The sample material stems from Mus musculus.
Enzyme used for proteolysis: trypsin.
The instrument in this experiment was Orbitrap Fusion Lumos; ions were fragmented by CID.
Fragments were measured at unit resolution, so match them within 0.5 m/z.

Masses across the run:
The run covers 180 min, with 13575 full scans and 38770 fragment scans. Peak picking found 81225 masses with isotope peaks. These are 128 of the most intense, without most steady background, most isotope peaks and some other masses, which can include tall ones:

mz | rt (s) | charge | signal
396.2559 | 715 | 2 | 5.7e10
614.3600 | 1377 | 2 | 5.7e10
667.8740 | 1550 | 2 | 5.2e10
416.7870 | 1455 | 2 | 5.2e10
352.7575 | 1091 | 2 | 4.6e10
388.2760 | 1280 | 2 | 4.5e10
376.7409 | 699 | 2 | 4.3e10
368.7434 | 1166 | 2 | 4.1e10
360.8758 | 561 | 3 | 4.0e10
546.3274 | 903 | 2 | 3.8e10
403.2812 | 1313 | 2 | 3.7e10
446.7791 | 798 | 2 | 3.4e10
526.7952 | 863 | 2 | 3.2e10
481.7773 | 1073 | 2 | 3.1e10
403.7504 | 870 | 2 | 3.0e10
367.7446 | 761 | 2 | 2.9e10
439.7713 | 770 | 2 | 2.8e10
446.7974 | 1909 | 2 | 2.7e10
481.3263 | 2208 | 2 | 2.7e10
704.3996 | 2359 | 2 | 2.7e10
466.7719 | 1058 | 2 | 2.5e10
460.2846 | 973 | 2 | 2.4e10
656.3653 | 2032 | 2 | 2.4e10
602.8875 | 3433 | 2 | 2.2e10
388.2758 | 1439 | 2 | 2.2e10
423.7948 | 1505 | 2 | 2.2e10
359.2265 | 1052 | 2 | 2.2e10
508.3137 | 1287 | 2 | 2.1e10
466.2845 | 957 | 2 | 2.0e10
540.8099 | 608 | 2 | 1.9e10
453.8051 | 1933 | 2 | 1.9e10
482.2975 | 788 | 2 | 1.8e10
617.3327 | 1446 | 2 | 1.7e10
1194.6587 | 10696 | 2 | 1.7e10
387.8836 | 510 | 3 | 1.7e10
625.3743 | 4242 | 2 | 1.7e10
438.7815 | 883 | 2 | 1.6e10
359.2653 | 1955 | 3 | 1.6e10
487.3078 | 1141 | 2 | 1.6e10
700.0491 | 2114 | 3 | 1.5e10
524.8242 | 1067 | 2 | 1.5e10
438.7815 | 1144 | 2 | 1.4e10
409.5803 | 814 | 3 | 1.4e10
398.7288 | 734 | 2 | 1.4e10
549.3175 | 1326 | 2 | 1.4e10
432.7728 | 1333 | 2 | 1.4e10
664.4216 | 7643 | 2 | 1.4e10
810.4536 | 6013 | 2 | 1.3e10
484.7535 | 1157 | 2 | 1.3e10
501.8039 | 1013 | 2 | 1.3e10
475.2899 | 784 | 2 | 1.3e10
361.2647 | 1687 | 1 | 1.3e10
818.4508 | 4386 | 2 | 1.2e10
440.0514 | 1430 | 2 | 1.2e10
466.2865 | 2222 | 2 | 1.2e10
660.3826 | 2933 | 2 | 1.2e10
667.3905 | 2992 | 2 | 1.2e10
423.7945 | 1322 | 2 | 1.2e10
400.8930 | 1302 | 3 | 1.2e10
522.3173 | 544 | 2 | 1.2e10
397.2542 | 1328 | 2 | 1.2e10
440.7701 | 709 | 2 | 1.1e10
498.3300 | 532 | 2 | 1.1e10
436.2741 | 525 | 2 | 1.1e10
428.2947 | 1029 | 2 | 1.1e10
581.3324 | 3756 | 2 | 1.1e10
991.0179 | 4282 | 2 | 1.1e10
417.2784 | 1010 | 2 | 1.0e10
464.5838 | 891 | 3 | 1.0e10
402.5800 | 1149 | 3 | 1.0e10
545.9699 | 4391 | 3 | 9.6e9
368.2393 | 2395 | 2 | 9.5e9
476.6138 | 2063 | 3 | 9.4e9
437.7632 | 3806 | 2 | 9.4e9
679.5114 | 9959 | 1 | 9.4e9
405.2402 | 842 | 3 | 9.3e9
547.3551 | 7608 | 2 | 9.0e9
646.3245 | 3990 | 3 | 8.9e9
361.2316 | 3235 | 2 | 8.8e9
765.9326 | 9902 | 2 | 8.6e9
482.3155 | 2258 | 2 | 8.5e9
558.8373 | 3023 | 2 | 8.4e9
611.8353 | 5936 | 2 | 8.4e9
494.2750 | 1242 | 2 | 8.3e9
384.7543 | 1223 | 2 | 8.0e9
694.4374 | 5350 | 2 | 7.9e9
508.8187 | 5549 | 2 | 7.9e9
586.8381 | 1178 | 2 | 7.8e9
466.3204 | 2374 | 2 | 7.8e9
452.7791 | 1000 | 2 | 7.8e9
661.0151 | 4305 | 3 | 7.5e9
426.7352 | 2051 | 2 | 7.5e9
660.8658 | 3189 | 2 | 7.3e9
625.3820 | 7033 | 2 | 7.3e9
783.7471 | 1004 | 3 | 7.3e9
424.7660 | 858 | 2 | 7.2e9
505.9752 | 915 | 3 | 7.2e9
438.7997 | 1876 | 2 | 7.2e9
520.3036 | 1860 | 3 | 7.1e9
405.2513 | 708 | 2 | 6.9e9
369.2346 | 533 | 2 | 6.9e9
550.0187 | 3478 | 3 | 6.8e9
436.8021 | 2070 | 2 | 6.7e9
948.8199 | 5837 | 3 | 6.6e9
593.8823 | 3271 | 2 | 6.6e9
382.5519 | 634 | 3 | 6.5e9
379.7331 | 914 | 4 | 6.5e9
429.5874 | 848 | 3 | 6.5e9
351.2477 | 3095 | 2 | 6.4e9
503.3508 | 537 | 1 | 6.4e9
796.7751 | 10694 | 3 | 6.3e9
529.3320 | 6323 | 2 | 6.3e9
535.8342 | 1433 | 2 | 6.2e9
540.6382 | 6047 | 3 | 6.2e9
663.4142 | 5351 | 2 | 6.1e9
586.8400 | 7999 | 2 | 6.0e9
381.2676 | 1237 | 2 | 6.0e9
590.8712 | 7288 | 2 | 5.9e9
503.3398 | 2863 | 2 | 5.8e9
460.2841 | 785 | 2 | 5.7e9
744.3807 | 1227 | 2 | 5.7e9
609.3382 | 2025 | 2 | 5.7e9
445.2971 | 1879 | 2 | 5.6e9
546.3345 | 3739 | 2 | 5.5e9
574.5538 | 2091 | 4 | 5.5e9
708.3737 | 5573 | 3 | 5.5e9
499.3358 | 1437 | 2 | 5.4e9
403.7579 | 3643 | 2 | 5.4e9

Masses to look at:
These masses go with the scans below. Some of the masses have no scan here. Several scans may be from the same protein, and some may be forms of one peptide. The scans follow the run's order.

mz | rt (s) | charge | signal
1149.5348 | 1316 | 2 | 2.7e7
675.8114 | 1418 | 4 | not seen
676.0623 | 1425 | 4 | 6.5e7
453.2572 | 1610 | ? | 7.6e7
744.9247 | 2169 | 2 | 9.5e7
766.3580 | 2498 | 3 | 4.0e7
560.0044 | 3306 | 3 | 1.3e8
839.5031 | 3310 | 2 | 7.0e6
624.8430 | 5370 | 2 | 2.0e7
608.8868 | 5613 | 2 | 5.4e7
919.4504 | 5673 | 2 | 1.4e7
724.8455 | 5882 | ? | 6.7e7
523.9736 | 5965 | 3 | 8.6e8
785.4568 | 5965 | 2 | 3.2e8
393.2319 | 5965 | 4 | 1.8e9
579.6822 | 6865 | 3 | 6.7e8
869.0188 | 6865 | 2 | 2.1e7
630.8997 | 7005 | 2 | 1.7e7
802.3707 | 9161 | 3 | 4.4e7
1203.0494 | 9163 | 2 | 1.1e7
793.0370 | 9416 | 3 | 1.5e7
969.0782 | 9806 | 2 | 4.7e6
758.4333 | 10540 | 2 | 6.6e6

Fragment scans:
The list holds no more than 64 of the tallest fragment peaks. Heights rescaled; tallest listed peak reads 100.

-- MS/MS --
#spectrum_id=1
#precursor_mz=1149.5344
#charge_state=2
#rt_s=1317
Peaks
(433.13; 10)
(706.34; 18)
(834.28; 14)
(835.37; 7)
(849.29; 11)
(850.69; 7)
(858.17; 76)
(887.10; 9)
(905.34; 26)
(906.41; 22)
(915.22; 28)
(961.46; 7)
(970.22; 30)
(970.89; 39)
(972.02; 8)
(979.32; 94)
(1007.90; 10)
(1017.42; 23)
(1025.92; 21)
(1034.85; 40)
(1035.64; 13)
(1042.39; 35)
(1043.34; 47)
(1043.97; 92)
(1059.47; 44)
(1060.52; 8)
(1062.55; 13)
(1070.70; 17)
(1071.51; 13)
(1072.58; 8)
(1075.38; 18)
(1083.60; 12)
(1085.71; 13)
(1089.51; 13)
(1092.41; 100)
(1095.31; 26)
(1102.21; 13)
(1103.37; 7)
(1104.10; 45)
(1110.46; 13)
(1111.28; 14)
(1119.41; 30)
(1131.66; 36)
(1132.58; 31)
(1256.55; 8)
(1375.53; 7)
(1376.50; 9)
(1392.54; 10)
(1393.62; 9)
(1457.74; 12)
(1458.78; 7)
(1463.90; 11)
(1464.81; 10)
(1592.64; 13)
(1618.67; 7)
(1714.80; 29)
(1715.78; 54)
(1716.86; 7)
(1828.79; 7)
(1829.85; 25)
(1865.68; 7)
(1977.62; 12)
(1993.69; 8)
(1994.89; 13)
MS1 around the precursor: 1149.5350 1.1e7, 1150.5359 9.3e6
ID: (tmt)-N(deam)PEQNPC(cam)SVHAQC(cam)IEER, unlikely, 20% / (tmt)-NPEQN(deam)PC(cam)SVHAQC(cam)IEER, unlikely, 20% / (tmt)-NPEQ(deam)NPC(cam)SVHAQC(cam)IEER, unlikely, 15% / (tmt)-NPEQNPC(cam)SVHAQC(cam)IEER with an M+1 precursor, unlikely, 5%
Assigned peaks (top candidate): y3 433.13, y5 706.34, y6 834.28, y6 13C 835.37, y7 905.34, y8 1042.39, b16^2+ 1062.55, b9 1256.55, b10-H2O 1375.53, b10-NH3 1376.50, b12 1592.64, b14 1865.68, b15 1994.89

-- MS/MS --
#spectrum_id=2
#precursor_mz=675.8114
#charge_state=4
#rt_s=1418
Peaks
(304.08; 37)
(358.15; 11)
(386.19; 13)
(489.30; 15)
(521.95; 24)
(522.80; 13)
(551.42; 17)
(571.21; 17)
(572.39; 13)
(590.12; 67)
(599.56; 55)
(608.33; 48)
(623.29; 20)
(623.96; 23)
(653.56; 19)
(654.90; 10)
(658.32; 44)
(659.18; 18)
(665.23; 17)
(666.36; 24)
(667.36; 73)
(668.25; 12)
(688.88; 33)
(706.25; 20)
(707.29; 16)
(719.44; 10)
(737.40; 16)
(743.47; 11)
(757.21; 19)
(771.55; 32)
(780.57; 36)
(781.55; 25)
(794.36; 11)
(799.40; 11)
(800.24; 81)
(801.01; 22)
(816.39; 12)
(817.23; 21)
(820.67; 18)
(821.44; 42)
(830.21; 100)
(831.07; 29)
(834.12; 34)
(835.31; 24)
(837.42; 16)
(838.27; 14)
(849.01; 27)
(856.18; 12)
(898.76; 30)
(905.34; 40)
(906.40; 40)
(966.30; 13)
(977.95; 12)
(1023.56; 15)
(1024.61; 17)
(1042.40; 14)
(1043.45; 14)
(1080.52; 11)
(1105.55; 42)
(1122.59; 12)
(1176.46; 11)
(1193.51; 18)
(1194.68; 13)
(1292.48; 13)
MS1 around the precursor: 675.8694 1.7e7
ID: (tmt)-SC(cam)RNPEQNPC(cam)SVHAQC(cam)IEER, probable, 90%
Assigned peaks: y2 304.08, y8^2+ 521.95, b7^2+ 551.42, b13^3+ 599.56, b8^2+ 608.33, y5 706.25, y12^2+ 743.47, b11-H2O^2+ 771.55, b11^2+ 780.57, y13^2+ 800.24, y6-H2O or a5 816.39, y6-NH3 817.23, b12^2+ 830.21, y6 834.12, b13^2+ 898.76, y7 905.34, y8 1042.40

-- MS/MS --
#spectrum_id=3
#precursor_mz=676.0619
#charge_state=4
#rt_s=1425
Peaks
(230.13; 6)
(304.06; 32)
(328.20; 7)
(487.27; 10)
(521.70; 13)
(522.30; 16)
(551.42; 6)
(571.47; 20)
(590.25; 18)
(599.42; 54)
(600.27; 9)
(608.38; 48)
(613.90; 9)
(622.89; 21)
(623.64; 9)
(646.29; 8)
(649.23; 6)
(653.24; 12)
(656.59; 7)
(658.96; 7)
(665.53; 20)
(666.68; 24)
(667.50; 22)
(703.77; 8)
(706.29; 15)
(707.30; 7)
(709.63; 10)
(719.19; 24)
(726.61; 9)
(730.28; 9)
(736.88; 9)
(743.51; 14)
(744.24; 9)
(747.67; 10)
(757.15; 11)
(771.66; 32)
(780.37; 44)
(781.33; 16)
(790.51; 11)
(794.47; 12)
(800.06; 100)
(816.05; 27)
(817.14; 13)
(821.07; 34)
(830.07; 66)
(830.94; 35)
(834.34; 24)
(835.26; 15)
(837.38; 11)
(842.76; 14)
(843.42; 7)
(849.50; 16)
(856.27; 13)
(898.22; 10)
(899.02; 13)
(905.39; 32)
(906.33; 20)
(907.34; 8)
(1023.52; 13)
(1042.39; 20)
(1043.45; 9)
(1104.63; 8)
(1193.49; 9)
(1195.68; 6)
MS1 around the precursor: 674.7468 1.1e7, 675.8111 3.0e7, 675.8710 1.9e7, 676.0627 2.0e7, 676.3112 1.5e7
ID: (tmt)-SC(cam)RNPEQNPC(cam)SVHAQC(cam)IEER with an M+1 precursor, confident, 99%
Assigned peaks: y2 304.06, b6^2+ 487.27, y8^2+ 521.70, b7^2+ 551.42, y9^2+ 571.47, b13^3+ 599.42, b8^2+ 608.38, b9^2+ 656.59, y5 706.29, y5 13C 707.30, b16^3+ or a4 719.19, b4-NH3 730.28, b10^2+ 736.88, y12^2+ 743.51, b11^2+ 780.37, y13^2+ or b18^3+ 800.06, b12-H2O^2+ 821.07, b12^2+ 830.07, y6 834.34, y6 13C 835.26, b13^2+ 898.22, y7 905.39, y7 13C 906.33, y8 1042.39, y8 13C 1043.45

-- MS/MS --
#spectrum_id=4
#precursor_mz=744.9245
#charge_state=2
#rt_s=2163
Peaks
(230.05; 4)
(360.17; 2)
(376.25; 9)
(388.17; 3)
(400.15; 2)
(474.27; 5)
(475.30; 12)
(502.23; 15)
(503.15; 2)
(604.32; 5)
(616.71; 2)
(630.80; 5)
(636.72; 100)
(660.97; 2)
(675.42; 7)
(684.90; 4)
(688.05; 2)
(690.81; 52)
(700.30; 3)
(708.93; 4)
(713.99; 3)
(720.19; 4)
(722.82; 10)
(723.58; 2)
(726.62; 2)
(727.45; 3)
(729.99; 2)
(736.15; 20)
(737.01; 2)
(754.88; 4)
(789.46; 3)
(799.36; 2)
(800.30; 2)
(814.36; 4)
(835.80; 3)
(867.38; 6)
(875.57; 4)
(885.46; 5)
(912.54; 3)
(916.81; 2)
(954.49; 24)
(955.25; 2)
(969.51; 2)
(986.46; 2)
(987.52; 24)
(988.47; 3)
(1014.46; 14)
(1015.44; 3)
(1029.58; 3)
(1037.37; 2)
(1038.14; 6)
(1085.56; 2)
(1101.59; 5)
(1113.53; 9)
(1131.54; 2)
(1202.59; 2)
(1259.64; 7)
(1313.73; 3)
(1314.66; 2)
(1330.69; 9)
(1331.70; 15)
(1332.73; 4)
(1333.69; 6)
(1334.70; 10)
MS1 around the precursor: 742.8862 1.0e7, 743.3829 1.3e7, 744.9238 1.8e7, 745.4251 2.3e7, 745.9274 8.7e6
ID: (tmt)-GTNPTNAEVK(tmt), confident, 99%
Assigned peaks: a2 360.17, y1 376.25, b2 388.17, a3 474.27, y2 475.30, b3 502.23, b3 13C 503.15, y3 604.32, y4 675.42, b5 700.30, parent-H2O^2+ 736.15, y5 789.46, b6 814.36, b7-H2O 867.38, b7 885.46, y7-H2O 969.51, a8 986.46, y7 987.52, y7 13C 988.47, b8 1014.46, b8 13C 1015.44, a9 1085.56, y8 1101.59, b9 1113.53, y9 1202.59

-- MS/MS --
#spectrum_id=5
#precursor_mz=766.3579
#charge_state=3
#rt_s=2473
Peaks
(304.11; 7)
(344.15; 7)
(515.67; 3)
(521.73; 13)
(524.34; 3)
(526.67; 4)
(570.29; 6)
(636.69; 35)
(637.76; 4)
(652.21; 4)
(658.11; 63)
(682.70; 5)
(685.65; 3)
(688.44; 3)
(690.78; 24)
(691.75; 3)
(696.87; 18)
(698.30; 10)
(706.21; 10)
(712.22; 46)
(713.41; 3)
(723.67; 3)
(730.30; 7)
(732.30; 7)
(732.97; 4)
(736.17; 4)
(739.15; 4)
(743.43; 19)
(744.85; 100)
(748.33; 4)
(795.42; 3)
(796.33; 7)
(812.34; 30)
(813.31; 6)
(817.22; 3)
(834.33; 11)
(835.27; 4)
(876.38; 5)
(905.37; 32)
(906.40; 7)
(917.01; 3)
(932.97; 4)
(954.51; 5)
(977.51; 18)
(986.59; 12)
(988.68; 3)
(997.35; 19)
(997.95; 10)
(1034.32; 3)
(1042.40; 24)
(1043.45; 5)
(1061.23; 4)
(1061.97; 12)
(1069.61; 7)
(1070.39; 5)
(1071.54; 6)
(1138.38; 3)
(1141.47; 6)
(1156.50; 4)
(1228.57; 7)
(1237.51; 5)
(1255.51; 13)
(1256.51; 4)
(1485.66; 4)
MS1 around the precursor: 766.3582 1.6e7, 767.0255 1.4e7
Against scan 2, the neutral mass is about 403.16 Da lighter. Shared peaks include that scan's y2, y5, y6, y7, y8, y8^2+ and y12^2+. Moved by the same mass, divided by the ion's charge: scan 2's b13^2+ to 696.87 (b10^2+ here).
ID: (tmt)-NPEQNPC(cam)SVHAQC(cam)IEER, confident, 99%
Assigned peaks: y2 304.11, b1 344.15, y8^2+ 521.73, b3 570.29, b10^2+ 696.87, b4 698.30, y5 706.21, b11^2+ 732.30, y12^2+ 743.43, b5-NH3 795.42, b12^2+ 796.33, b5 812.34, b5 13C 813.31, y6 834.33, y6 13C 835.27, b13^2+ 876.38, y7 905.37, y7 13C 906.40, b14^2+ 932.97, y16^2+ 977.51, b15^2+ 997.35, y8 1042.40, y8 13C 1043.45, b16^2+ 1061.97, y9 1141.47, b8 1156.50, y10 1228.57, b9-H2O 1237.51, b9 1255.51, b9 13C 1256.51, y12 1485.66

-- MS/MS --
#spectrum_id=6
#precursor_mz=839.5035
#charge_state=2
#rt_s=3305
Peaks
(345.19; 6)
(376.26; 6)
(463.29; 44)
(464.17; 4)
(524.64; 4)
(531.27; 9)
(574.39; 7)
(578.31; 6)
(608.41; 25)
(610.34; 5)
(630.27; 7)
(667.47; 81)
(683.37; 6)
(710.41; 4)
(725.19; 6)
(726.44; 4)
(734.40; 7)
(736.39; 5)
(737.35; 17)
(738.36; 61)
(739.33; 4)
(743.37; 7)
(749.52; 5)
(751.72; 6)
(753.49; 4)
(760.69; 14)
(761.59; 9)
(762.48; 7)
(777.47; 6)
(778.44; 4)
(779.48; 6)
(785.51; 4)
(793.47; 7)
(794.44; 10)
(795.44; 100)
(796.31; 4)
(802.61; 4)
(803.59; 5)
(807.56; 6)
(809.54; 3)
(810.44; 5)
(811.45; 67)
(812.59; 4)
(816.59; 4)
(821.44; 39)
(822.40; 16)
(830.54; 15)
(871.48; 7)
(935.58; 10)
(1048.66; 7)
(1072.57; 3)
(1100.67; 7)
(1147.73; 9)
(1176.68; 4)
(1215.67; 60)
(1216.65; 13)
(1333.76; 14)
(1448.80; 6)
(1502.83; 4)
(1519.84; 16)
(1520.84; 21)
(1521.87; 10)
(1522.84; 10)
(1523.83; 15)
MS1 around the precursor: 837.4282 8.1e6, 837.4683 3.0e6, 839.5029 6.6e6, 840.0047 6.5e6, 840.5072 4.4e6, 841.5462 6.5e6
ID: (tmt)-DGEVIK(tmt)DSK(tmt), confident, 99%
Assigned peaks: b1 345.19, y1 376.26, y2 463.29, y2 13C 464.17, b3 531.27, y6^2+ 574.39, y3 578.31, b7^2+ 608.41, b4 630.27, y8^2+ 667.47, b5 743.37, parent-H2O^2+ 830.54, y4 935.58, y5 1048.66, b6 1100.67, y6 1147.73, b7 1215.67, b7 13C 1216.65, y8 1333.76

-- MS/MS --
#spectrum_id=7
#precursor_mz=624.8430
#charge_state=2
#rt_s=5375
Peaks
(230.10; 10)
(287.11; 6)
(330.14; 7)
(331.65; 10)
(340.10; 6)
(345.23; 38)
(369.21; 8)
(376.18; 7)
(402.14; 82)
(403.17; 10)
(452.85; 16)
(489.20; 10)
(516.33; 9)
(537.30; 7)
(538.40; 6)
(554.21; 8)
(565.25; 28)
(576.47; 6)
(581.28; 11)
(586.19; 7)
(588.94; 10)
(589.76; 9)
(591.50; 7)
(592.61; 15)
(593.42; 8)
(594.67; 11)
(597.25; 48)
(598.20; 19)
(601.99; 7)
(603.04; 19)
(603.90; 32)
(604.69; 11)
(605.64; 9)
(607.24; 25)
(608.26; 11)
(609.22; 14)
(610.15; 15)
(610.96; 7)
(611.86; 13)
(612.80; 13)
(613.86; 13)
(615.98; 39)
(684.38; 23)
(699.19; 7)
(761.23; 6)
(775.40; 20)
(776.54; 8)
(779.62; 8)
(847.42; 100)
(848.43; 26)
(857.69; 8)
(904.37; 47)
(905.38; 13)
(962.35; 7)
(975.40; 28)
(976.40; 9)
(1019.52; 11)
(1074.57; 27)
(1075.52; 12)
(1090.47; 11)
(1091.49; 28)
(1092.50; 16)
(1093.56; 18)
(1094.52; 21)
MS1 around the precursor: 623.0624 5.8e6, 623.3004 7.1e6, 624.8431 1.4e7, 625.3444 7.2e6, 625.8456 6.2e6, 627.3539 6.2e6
ID: (tmt)-GDYPLEAVR, confident, 99%
Assigned peaks: b1 287.11, y3 345.23, b2 402.14, b2 13C 403.17, a3 537.30, b3 565.25, parent-H2O^2+ 615.98, y6 684.38, b5 775.40, b5 13C 776.54, y7 847.42, y7 13C 848.43, b6 904.37, b6 13C 905.38, y8 962.35, b7 975.40, b7 13C 976.40, b8 1074.57, b8 13C 1075.52

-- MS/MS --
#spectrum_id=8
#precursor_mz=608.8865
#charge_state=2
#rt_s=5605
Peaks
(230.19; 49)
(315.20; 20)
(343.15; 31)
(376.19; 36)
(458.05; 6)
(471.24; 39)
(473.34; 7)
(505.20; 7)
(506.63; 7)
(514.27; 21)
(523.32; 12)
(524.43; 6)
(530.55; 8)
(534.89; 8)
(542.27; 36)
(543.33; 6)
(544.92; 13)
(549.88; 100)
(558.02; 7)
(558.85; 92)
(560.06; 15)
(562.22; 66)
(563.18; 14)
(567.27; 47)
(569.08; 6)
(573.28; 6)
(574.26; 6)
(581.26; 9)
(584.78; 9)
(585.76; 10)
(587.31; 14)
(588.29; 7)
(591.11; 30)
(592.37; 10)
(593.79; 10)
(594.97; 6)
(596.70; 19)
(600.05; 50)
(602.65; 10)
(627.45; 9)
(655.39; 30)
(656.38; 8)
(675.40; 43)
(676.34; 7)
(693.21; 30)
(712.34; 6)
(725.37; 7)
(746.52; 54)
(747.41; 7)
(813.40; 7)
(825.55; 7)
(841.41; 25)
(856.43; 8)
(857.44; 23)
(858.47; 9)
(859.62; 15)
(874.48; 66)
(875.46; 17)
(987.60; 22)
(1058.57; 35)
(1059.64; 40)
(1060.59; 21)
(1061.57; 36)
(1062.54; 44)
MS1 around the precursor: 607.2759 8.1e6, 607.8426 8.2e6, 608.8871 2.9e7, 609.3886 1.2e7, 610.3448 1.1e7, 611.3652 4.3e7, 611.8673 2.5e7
ID: (tmt)-IQALGEK(tmt), confident, 98%
Assigned peaks: a1 315.20, b1 343.15, y1 376.19, b2 471.24, y2 505.20, a3 514.27, b3 542.27, b3 13C 543.33, y3 562.22, y3 13C 563.18, parent-H2O^2+ 600.05, b4 655.39, b4 13C 656.38, y4 675.40, y4 13C 676.34, b5 712.34, y5 746.52, y5 13C 747.41, a6 813.40, b6 841.41, y6-H2O 856.43, y6-NH3 857.44, y6-NH3 13C 858.47, y6 874.48, y6 13C 875.46

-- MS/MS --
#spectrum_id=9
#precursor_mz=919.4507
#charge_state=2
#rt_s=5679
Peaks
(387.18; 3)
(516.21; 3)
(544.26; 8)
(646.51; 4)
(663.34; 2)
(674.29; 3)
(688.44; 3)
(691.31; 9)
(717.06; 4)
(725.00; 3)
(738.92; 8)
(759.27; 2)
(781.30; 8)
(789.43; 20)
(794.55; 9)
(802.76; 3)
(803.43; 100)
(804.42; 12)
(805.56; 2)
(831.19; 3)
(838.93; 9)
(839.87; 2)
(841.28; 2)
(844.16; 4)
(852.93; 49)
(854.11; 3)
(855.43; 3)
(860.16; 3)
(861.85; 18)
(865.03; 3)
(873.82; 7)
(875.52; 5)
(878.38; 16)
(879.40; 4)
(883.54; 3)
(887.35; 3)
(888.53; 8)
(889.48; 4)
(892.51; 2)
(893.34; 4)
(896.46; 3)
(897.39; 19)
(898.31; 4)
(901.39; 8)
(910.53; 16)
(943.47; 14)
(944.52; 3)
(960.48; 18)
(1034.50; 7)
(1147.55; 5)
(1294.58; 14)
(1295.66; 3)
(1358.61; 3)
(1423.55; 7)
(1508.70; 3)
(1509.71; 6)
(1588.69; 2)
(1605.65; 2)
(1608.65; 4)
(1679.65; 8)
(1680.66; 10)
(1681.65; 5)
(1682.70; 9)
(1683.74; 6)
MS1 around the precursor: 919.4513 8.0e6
ID: (tmt)-GQEFLRPC(cam)GTTEVD, confident, 99%
Assigned peaks: a2 387.18, a3 516.21, b3 544.26, a4 663.34, b4-NH3 674.29, b4 691.31, b11^2+ 738.92, y7 781.30, b12-H2O^2+ 794.55, b12^2+ 803.43, b5 804.42, b5 13C 805.56, b13^2+ 852.93, y8 878.38, y8 13C 879.40, parent-H2O^2+ 910.53, b6-NH3 943.47, b6-NH3 13C 944.52, b6 960.48, y9 1034.50, y10 1147.55, y11 1294.58, y11 13C 1295.66, b10-NH3 1358.61, y12 1423.55, b12-NH3 1588.69, b12 1605.65

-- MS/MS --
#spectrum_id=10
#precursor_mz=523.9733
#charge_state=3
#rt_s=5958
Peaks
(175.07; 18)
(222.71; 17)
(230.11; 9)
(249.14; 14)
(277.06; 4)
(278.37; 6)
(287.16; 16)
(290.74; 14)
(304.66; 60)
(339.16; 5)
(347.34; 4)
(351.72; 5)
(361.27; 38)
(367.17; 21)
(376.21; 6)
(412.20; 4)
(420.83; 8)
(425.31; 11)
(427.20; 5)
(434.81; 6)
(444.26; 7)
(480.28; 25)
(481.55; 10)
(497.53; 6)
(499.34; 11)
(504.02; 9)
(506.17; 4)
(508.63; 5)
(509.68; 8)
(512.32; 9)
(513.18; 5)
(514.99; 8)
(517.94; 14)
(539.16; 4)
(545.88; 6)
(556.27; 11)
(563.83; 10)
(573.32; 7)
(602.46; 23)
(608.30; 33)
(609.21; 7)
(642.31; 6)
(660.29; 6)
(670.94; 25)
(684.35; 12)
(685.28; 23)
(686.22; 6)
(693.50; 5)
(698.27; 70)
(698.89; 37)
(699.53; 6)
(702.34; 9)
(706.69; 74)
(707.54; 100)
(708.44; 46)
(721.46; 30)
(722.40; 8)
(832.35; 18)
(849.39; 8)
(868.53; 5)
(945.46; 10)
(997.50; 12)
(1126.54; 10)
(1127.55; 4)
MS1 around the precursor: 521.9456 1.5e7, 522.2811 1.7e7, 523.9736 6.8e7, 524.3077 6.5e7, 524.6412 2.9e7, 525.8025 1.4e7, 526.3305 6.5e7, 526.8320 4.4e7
ID: (tmt)-HLQLFEELRR, confident, 99%
Assigned peaks: y1 175.07, y3^2+ 222.71, y4^2+ 287.16, b3^2+ 304.66, a1 339.16, y5^2+ 351.72, b4^2+ 361.27, b1 367.17, y6^2+ 425.31, y3-NH3 427.20, b5^2+ 434.81, y3 444.26, b2 480.28, y7^2+ 481.55, b6^2+ 499.34, parent-H2O^3+ 517.94, y8^2+ 545.88, y4-NH3 556.27, b7^2+ 563.83, y4 573.32, y9^2+ 602.46, b3 608.30, b3 13C 609.21, y5-H2O 684.35, y5-NH3 685.28, y5-NH3 13C 686.22, b9^2+ 698.27, y5 702.34, b4 721.46, b4 13C 722.40, y6-NH3 832.35, y6 849.39, b5 868.53, y7-NH3 945.46, b6 997.50, b7 1126.54, b7 13C 1127.55

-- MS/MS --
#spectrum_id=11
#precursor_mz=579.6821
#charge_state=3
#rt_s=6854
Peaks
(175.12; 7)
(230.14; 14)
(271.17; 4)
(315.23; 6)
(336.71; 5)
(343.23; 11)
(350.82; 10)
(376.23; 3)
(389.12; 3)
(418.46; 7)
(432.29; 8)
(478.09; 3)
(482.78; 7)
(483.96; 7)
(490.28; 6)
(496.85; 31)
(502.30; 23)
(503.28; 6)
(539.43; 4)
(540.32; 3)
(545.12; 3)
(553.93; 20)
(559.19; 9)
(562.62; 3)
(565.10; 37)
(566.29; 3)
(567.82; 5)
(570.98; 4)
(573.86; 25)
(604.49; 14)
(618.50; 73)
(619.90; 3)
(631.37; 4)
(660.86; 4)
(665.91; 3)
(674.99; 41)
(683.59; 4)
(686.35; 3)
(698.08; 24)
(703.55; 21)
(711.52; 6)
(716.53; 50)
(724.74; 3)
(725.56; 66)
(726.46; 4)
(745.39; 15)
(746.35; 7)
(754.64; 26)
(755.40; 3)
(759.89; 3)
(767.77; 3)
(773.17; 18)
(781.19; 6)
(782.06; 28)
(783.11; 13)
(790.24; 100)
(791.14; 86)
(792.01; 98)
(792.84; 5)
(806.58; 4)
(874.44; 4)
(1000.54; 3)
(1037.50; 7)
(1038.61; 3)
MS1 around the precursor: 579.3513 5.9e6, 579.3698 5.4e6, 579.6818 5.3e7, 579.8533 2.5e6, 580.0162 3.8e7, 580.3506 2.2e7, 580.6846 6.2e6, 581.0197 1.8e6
ID: (tmt)-LK(tmt)YENELTLR, confident, 99%
Assigned peaks: y1 175.12, y2-NH3 271.17, a1 315.23, b1 343.23, b2^2+ 350.82, y3 389.12, b3^2+ 432.29, b4^2+ 496.85, y4 502.30, y4 13C 503.28, b5^2+ 553.93, parent-H2O^3+ 573.86, b6^2+ 618.50, y5 631.37, b7^2+ 674.99, y9^2+ 698.08, b8-H2O^2+ 716.53, b8^2+ 725.56, y6 745.39, y6 13C 746.35, b9-H2O^2+ 773.17, b9^2+ 782.06, y7 874.44, y8 1037.50, y8 13C 1038.61

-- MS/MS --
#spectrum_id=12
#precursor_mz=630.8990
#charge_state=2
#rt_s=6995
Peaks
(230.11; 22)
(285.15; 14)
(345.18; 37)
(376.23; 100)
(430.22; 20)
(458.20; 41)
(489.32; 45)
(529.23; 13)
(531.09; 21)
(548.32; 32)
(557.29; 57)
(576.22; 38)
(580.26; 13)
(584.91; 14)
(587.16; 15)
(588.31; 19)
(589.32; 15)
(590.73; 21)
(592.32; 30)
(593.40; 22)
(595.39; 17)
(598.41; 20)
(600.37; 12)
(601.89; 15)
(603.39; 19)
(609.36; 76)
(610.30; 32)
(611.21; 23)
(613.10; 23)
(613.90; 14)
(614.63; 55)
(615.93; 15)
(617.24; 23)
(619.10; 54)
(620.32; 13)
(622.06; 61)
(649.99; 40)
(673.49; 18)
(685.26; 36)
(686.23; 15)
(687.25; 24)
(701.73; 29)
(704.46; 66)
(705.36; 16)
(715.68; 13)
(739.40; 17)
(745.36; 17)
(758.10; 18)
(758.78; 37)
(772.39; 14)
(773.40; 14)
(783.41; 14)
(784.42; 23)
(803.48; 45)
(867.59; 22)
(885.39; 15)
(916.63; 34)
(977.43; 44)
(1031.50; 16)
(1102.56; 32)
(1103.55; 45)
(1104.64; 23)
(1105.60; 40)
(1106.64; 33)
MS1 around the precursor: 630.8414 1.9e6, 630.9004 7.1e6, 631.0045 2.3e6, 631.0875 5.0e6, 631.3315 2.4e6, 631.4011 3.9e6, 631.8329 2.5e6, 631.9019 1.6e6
ID: (tmt)-DLVQSLK(tmt), confident, 99%
Assigned peaks: b1 345.18, y1 376.23, a2 430.22, b2 458.20, y2 489.32, a3 529.23, b3 557.29, y3 576.22, parent-H2O^2+ 622.06, b4 685.26, b4 13C 686.23, y4 704.46, y4 13C 705.36, b5 772.39, y5 803.48, b6 885.39, y6 916.63

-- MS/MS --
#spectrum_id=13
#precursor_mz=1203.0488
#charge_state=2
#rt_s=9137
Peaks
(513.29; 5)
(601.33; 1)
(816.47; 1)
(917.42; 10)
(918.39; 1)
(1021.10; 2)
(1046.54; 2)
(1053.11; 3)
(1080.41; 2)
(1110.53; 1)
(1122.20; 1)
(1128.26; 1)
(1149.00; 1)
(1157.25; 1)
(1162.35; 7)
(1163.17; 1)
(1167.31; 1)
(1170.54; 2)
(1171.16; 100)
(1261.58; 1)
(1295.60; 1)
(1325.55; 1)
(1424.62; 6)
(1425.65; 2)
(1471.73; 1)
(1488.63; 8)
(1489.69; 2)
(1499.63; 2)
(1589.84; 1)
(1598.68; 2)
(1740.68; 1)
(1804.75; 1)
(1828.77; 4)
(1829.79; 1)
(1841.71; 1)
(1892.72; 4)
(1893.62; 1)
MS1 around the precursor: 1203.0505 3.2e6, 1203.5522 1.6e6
ID: (tmt)-APDAW(diox)DYSQGFVNEEM(ox)IR, probable, 85%
Assigned peaks: b3 513.29, b6 917.42, b6 13C 918.39, y17^2+ 1053.11, b7 1080.41, y12 1488.63, y12 13C 1489.69, b11 1499.63, b12 1598.68, y15 1892.72, y15 13C 1893.62

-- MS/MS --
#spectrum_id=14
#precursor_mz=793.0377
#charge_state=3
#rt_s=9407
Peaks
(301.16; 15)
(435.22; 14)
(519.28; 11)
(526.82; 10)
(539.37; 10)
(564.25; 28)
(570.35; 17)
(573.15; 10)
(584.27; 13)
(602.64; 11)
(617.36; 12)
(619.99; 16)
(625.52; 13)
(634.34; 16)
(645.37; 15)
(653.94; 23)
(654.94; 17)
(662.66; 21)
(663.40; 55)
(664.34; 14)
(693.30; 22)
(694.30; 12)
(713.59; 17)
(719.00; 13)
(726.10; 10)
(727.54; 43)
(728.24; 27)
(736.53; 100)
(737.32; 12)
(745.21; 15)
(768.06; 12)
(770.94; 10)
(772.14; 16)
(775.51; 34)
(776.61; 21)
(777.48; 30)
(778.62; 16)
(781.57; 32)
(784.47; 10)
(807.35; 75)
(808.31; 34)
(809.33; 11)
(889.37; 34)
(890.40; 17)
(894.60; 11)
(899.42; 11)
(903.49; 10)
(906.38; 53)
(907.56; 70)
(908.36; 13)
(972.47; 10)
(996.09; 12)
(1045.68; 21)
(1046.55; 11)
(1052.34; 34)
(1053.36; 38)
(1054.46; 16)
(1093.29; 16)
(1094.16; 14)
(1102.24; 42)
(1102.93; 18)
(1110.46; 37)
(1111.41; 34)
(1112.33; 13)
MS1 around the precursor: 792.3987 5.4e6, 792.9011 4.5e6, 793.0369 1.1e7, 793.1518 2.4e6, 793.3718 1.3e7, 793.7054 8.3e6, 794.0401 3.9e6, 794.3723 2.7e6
ID: (tmt)-APDAW(kyn)DYSQGFVNEEM(ox)IR, probable, 85%
Assigned peaks: b1 301.16, y3 435.22, y4 564.25, b4 584.27, y10^2+ 619.99, b9^2+ 634.34, b10-H2O^2+ 653.94, b10^2+ 662.66, y11^2+ 663.40, y5 693.30, y5 13C 694.30, b11-H2O^2+ 727.54, b11^2+ 736.53, y6 807.35, y6 13C 808.31, b6 889.37, b6 13C 890.40, y7 906.38, b14^2+ 907.56, b16^2+ 1045.68, b7 1052.34, y8 1053.36, y8 13C 1054.46, b17^2+ 1102.24, y9 1110.46

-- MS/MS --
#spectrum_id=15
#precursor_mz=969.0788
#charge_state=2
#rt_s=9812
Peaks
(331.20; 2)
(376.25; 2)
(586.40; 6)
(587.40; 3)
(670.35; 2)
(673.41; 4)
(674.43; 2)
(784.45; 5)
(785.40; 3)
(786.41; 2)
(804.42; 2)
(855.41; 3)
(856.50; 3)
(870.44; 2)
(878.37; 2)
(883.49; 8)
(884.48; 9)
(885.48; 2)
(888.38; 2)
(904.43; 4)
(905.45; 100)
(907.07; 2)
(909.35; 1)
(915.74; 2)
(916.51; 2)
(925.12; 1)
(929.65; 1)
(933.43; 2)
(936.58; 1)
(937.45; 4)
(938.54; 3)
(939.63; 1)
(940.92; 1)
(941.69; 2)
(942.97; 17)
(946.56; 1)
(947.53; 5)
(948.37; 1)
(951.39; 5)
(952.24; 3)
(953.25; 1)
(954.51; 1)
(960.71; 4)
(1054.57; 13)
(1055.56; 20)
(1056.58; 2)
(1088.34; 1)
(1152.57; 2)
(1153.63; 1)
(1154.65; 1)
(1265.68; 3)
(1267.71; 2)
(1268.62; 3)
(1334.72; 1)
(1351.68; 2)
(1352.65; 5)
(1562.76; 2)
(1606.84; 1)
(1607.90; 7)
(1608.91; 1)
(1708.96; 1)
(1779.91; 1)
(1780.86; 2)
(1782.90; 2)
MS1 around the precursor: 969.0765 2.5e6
ID: (tmt)-TPLENVPGNLSPIK(tmt), probable, 90%
Assigned peaks: b1 331.20, y1 376.25, y3 586.40, y3 13C 587.40, b4 670.35, y4 673.41, b5 784.45, b5 13C 785.40, a6 855.41, b6 883.49, y8 1054.57, y10 1267.71, b11-NH3 1334.72, b11 1351.68

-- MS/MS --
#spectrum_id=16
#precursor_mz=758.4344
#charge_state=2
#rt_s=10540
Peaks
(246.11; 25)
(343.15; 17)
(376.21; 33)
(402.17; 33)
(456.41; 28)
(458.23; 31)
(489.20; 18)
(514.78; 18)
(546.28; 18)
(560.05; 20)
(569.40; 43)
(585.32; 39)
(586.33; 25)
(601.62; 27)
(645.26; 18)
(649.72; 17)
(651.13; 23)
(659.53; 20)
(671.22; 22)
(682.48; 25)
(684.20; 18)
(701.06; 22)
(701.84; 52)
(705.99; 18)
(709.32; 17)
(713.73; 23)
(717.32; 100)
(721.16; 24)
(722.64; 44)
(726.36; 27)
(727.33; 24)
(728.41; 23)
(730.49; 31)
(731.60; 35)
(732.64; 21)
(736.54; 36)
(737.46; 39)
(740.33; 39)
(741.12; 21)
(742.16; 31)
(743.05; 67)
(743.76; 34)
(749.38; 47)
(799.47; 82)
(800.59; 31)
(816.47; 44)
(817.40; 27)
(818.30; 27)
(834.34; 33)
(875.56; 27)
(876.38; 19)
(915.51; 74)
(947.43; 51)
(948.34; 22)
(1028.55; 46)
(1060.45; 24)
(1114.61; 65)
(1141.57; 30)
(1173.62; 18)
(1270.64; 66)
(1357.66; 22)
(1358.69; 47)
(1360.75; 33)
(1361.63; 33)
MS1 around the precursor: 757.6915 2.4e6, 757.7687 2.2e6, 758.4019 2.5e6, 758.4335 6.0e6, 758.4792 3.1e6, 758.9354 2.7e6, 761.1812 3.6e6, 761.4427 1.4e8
ID: (tmt)-GDSLDVVLLEAR, confident, 99%
Assigned peaks: y2 246.11, b2 402.17, y8^2+ 458.23, b3 489.20, y6-H2O 682.48, b5 717.32, parent-H2O^2+ 749.38, y7 799.47, y7 13C 800.59, b6 816.47, b6 13C 817.40, b7 915.51, b8 1028.55, y10 1114.61, b9 1141.57, b10 1270.64

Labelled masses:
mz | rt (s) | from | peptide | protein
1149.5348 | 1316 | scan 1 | (tmt)-N(deam)PEQNPC(cam)SVHAQC(cam)IEER (only a guess) | Thbs4, if the peptide is right
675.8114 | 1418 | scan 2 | (tmt)-SC(cam)RNPEQNPC(cam)SVHAQC(cam)IEER | Thbs4
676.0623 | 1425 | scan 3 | (tmt)-SC(cam)RNPEQNPC(cam)SVHAQC(cam)IEER with an M+1 precursor | Thbs4
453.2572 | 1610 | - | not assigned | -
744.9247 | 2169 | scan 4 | (tmt)-GTNPTNAEVK(tmt) | Myl1
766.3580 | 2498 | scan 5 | (tmt)-NPEQNPC(cam)SVHAQC(cam)IEER | Thbs4
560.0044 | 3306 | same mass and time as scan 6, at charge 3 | (tmt)-DGEVIK(tmt)DSK(tmt) | Gfap
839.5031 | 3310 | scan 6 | (tmt)-DGEVIK(tmt)DSK(tmt) | Gfap
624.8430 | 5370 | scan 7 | (tmt)-GDYPLEAVR | Pkm
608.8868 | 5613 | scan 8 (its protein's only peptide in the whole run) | (tmt)-IQALGEK(tmt) | Fsd2 (rests on one peptide)
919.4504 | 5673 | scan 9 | (tmt)-GQEFLRPC(cam)GTTEVD | P4ha2
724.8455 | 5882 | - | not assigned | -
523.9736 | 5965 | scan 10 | (tmt)-HLQLFEELRR | Pkm
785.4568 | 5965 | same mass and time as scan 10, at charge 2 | (tmt)-HLQLFEELRR | Pkm
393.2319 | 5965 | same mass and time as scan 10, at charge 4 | (tmt)-HLQLFEELRR | Pkm
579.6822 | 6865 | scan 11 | (tmt)-LK(tmt)YENELTLR | Krt15 (or a close relative)
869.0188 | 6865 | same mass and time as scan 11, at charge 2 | (tmt)-LK(tmt)YENELTLR | Krt15 (or a close relative)
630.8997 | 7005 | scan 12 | (tmt)-DLVQSLK(tmt) | P4ha2 (or a close relative)
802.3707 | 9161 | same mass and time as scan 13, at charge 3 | (tmt)-APDAW(diox)DYSQGFVNEEM(ox)IR | Cyb5r3
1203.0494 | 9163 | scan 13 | (tmt)-APDAW(diox)DYSQGFVNEEM(ox)IR | Cyb5r3
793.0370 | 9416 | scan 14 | (tmt)-APDAW(kyn)DYSQGFVNEEM(ox)IR | Cyb5r3
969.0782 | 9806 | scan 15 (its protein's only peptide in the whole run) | (tmt)-TPLENVPGNLSPIK(tmt) | Nbea (rests on one peptide)
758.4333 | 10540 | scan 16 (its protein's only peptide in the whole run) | (tmt)-GDSLDVVLLEAR | Taf3 (rests on one peptide)

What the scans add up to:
- Scans 2, 3 and 5: 2 peptides of Thrombospondin-4 (Thbs4, Q9Z1T2). These scans cover residues 425-444 of its 963 residues. Scan 1 may belong here too.
- Scans 7 and 10: 2 peptides of Pyruvate kinase PKM (Pkm, P52480). These scans cover residues 368-376 and 391-400 of its 531 residues.
- Scans 9 and 12: 2 peptides of Prolyl 4-hydroxylase subunit alpha-2 (P4ha2, Q60716). These scans cover residues 41-47 and 524-537 of its 537 residues. 1 of the peptides could also come from a close relative.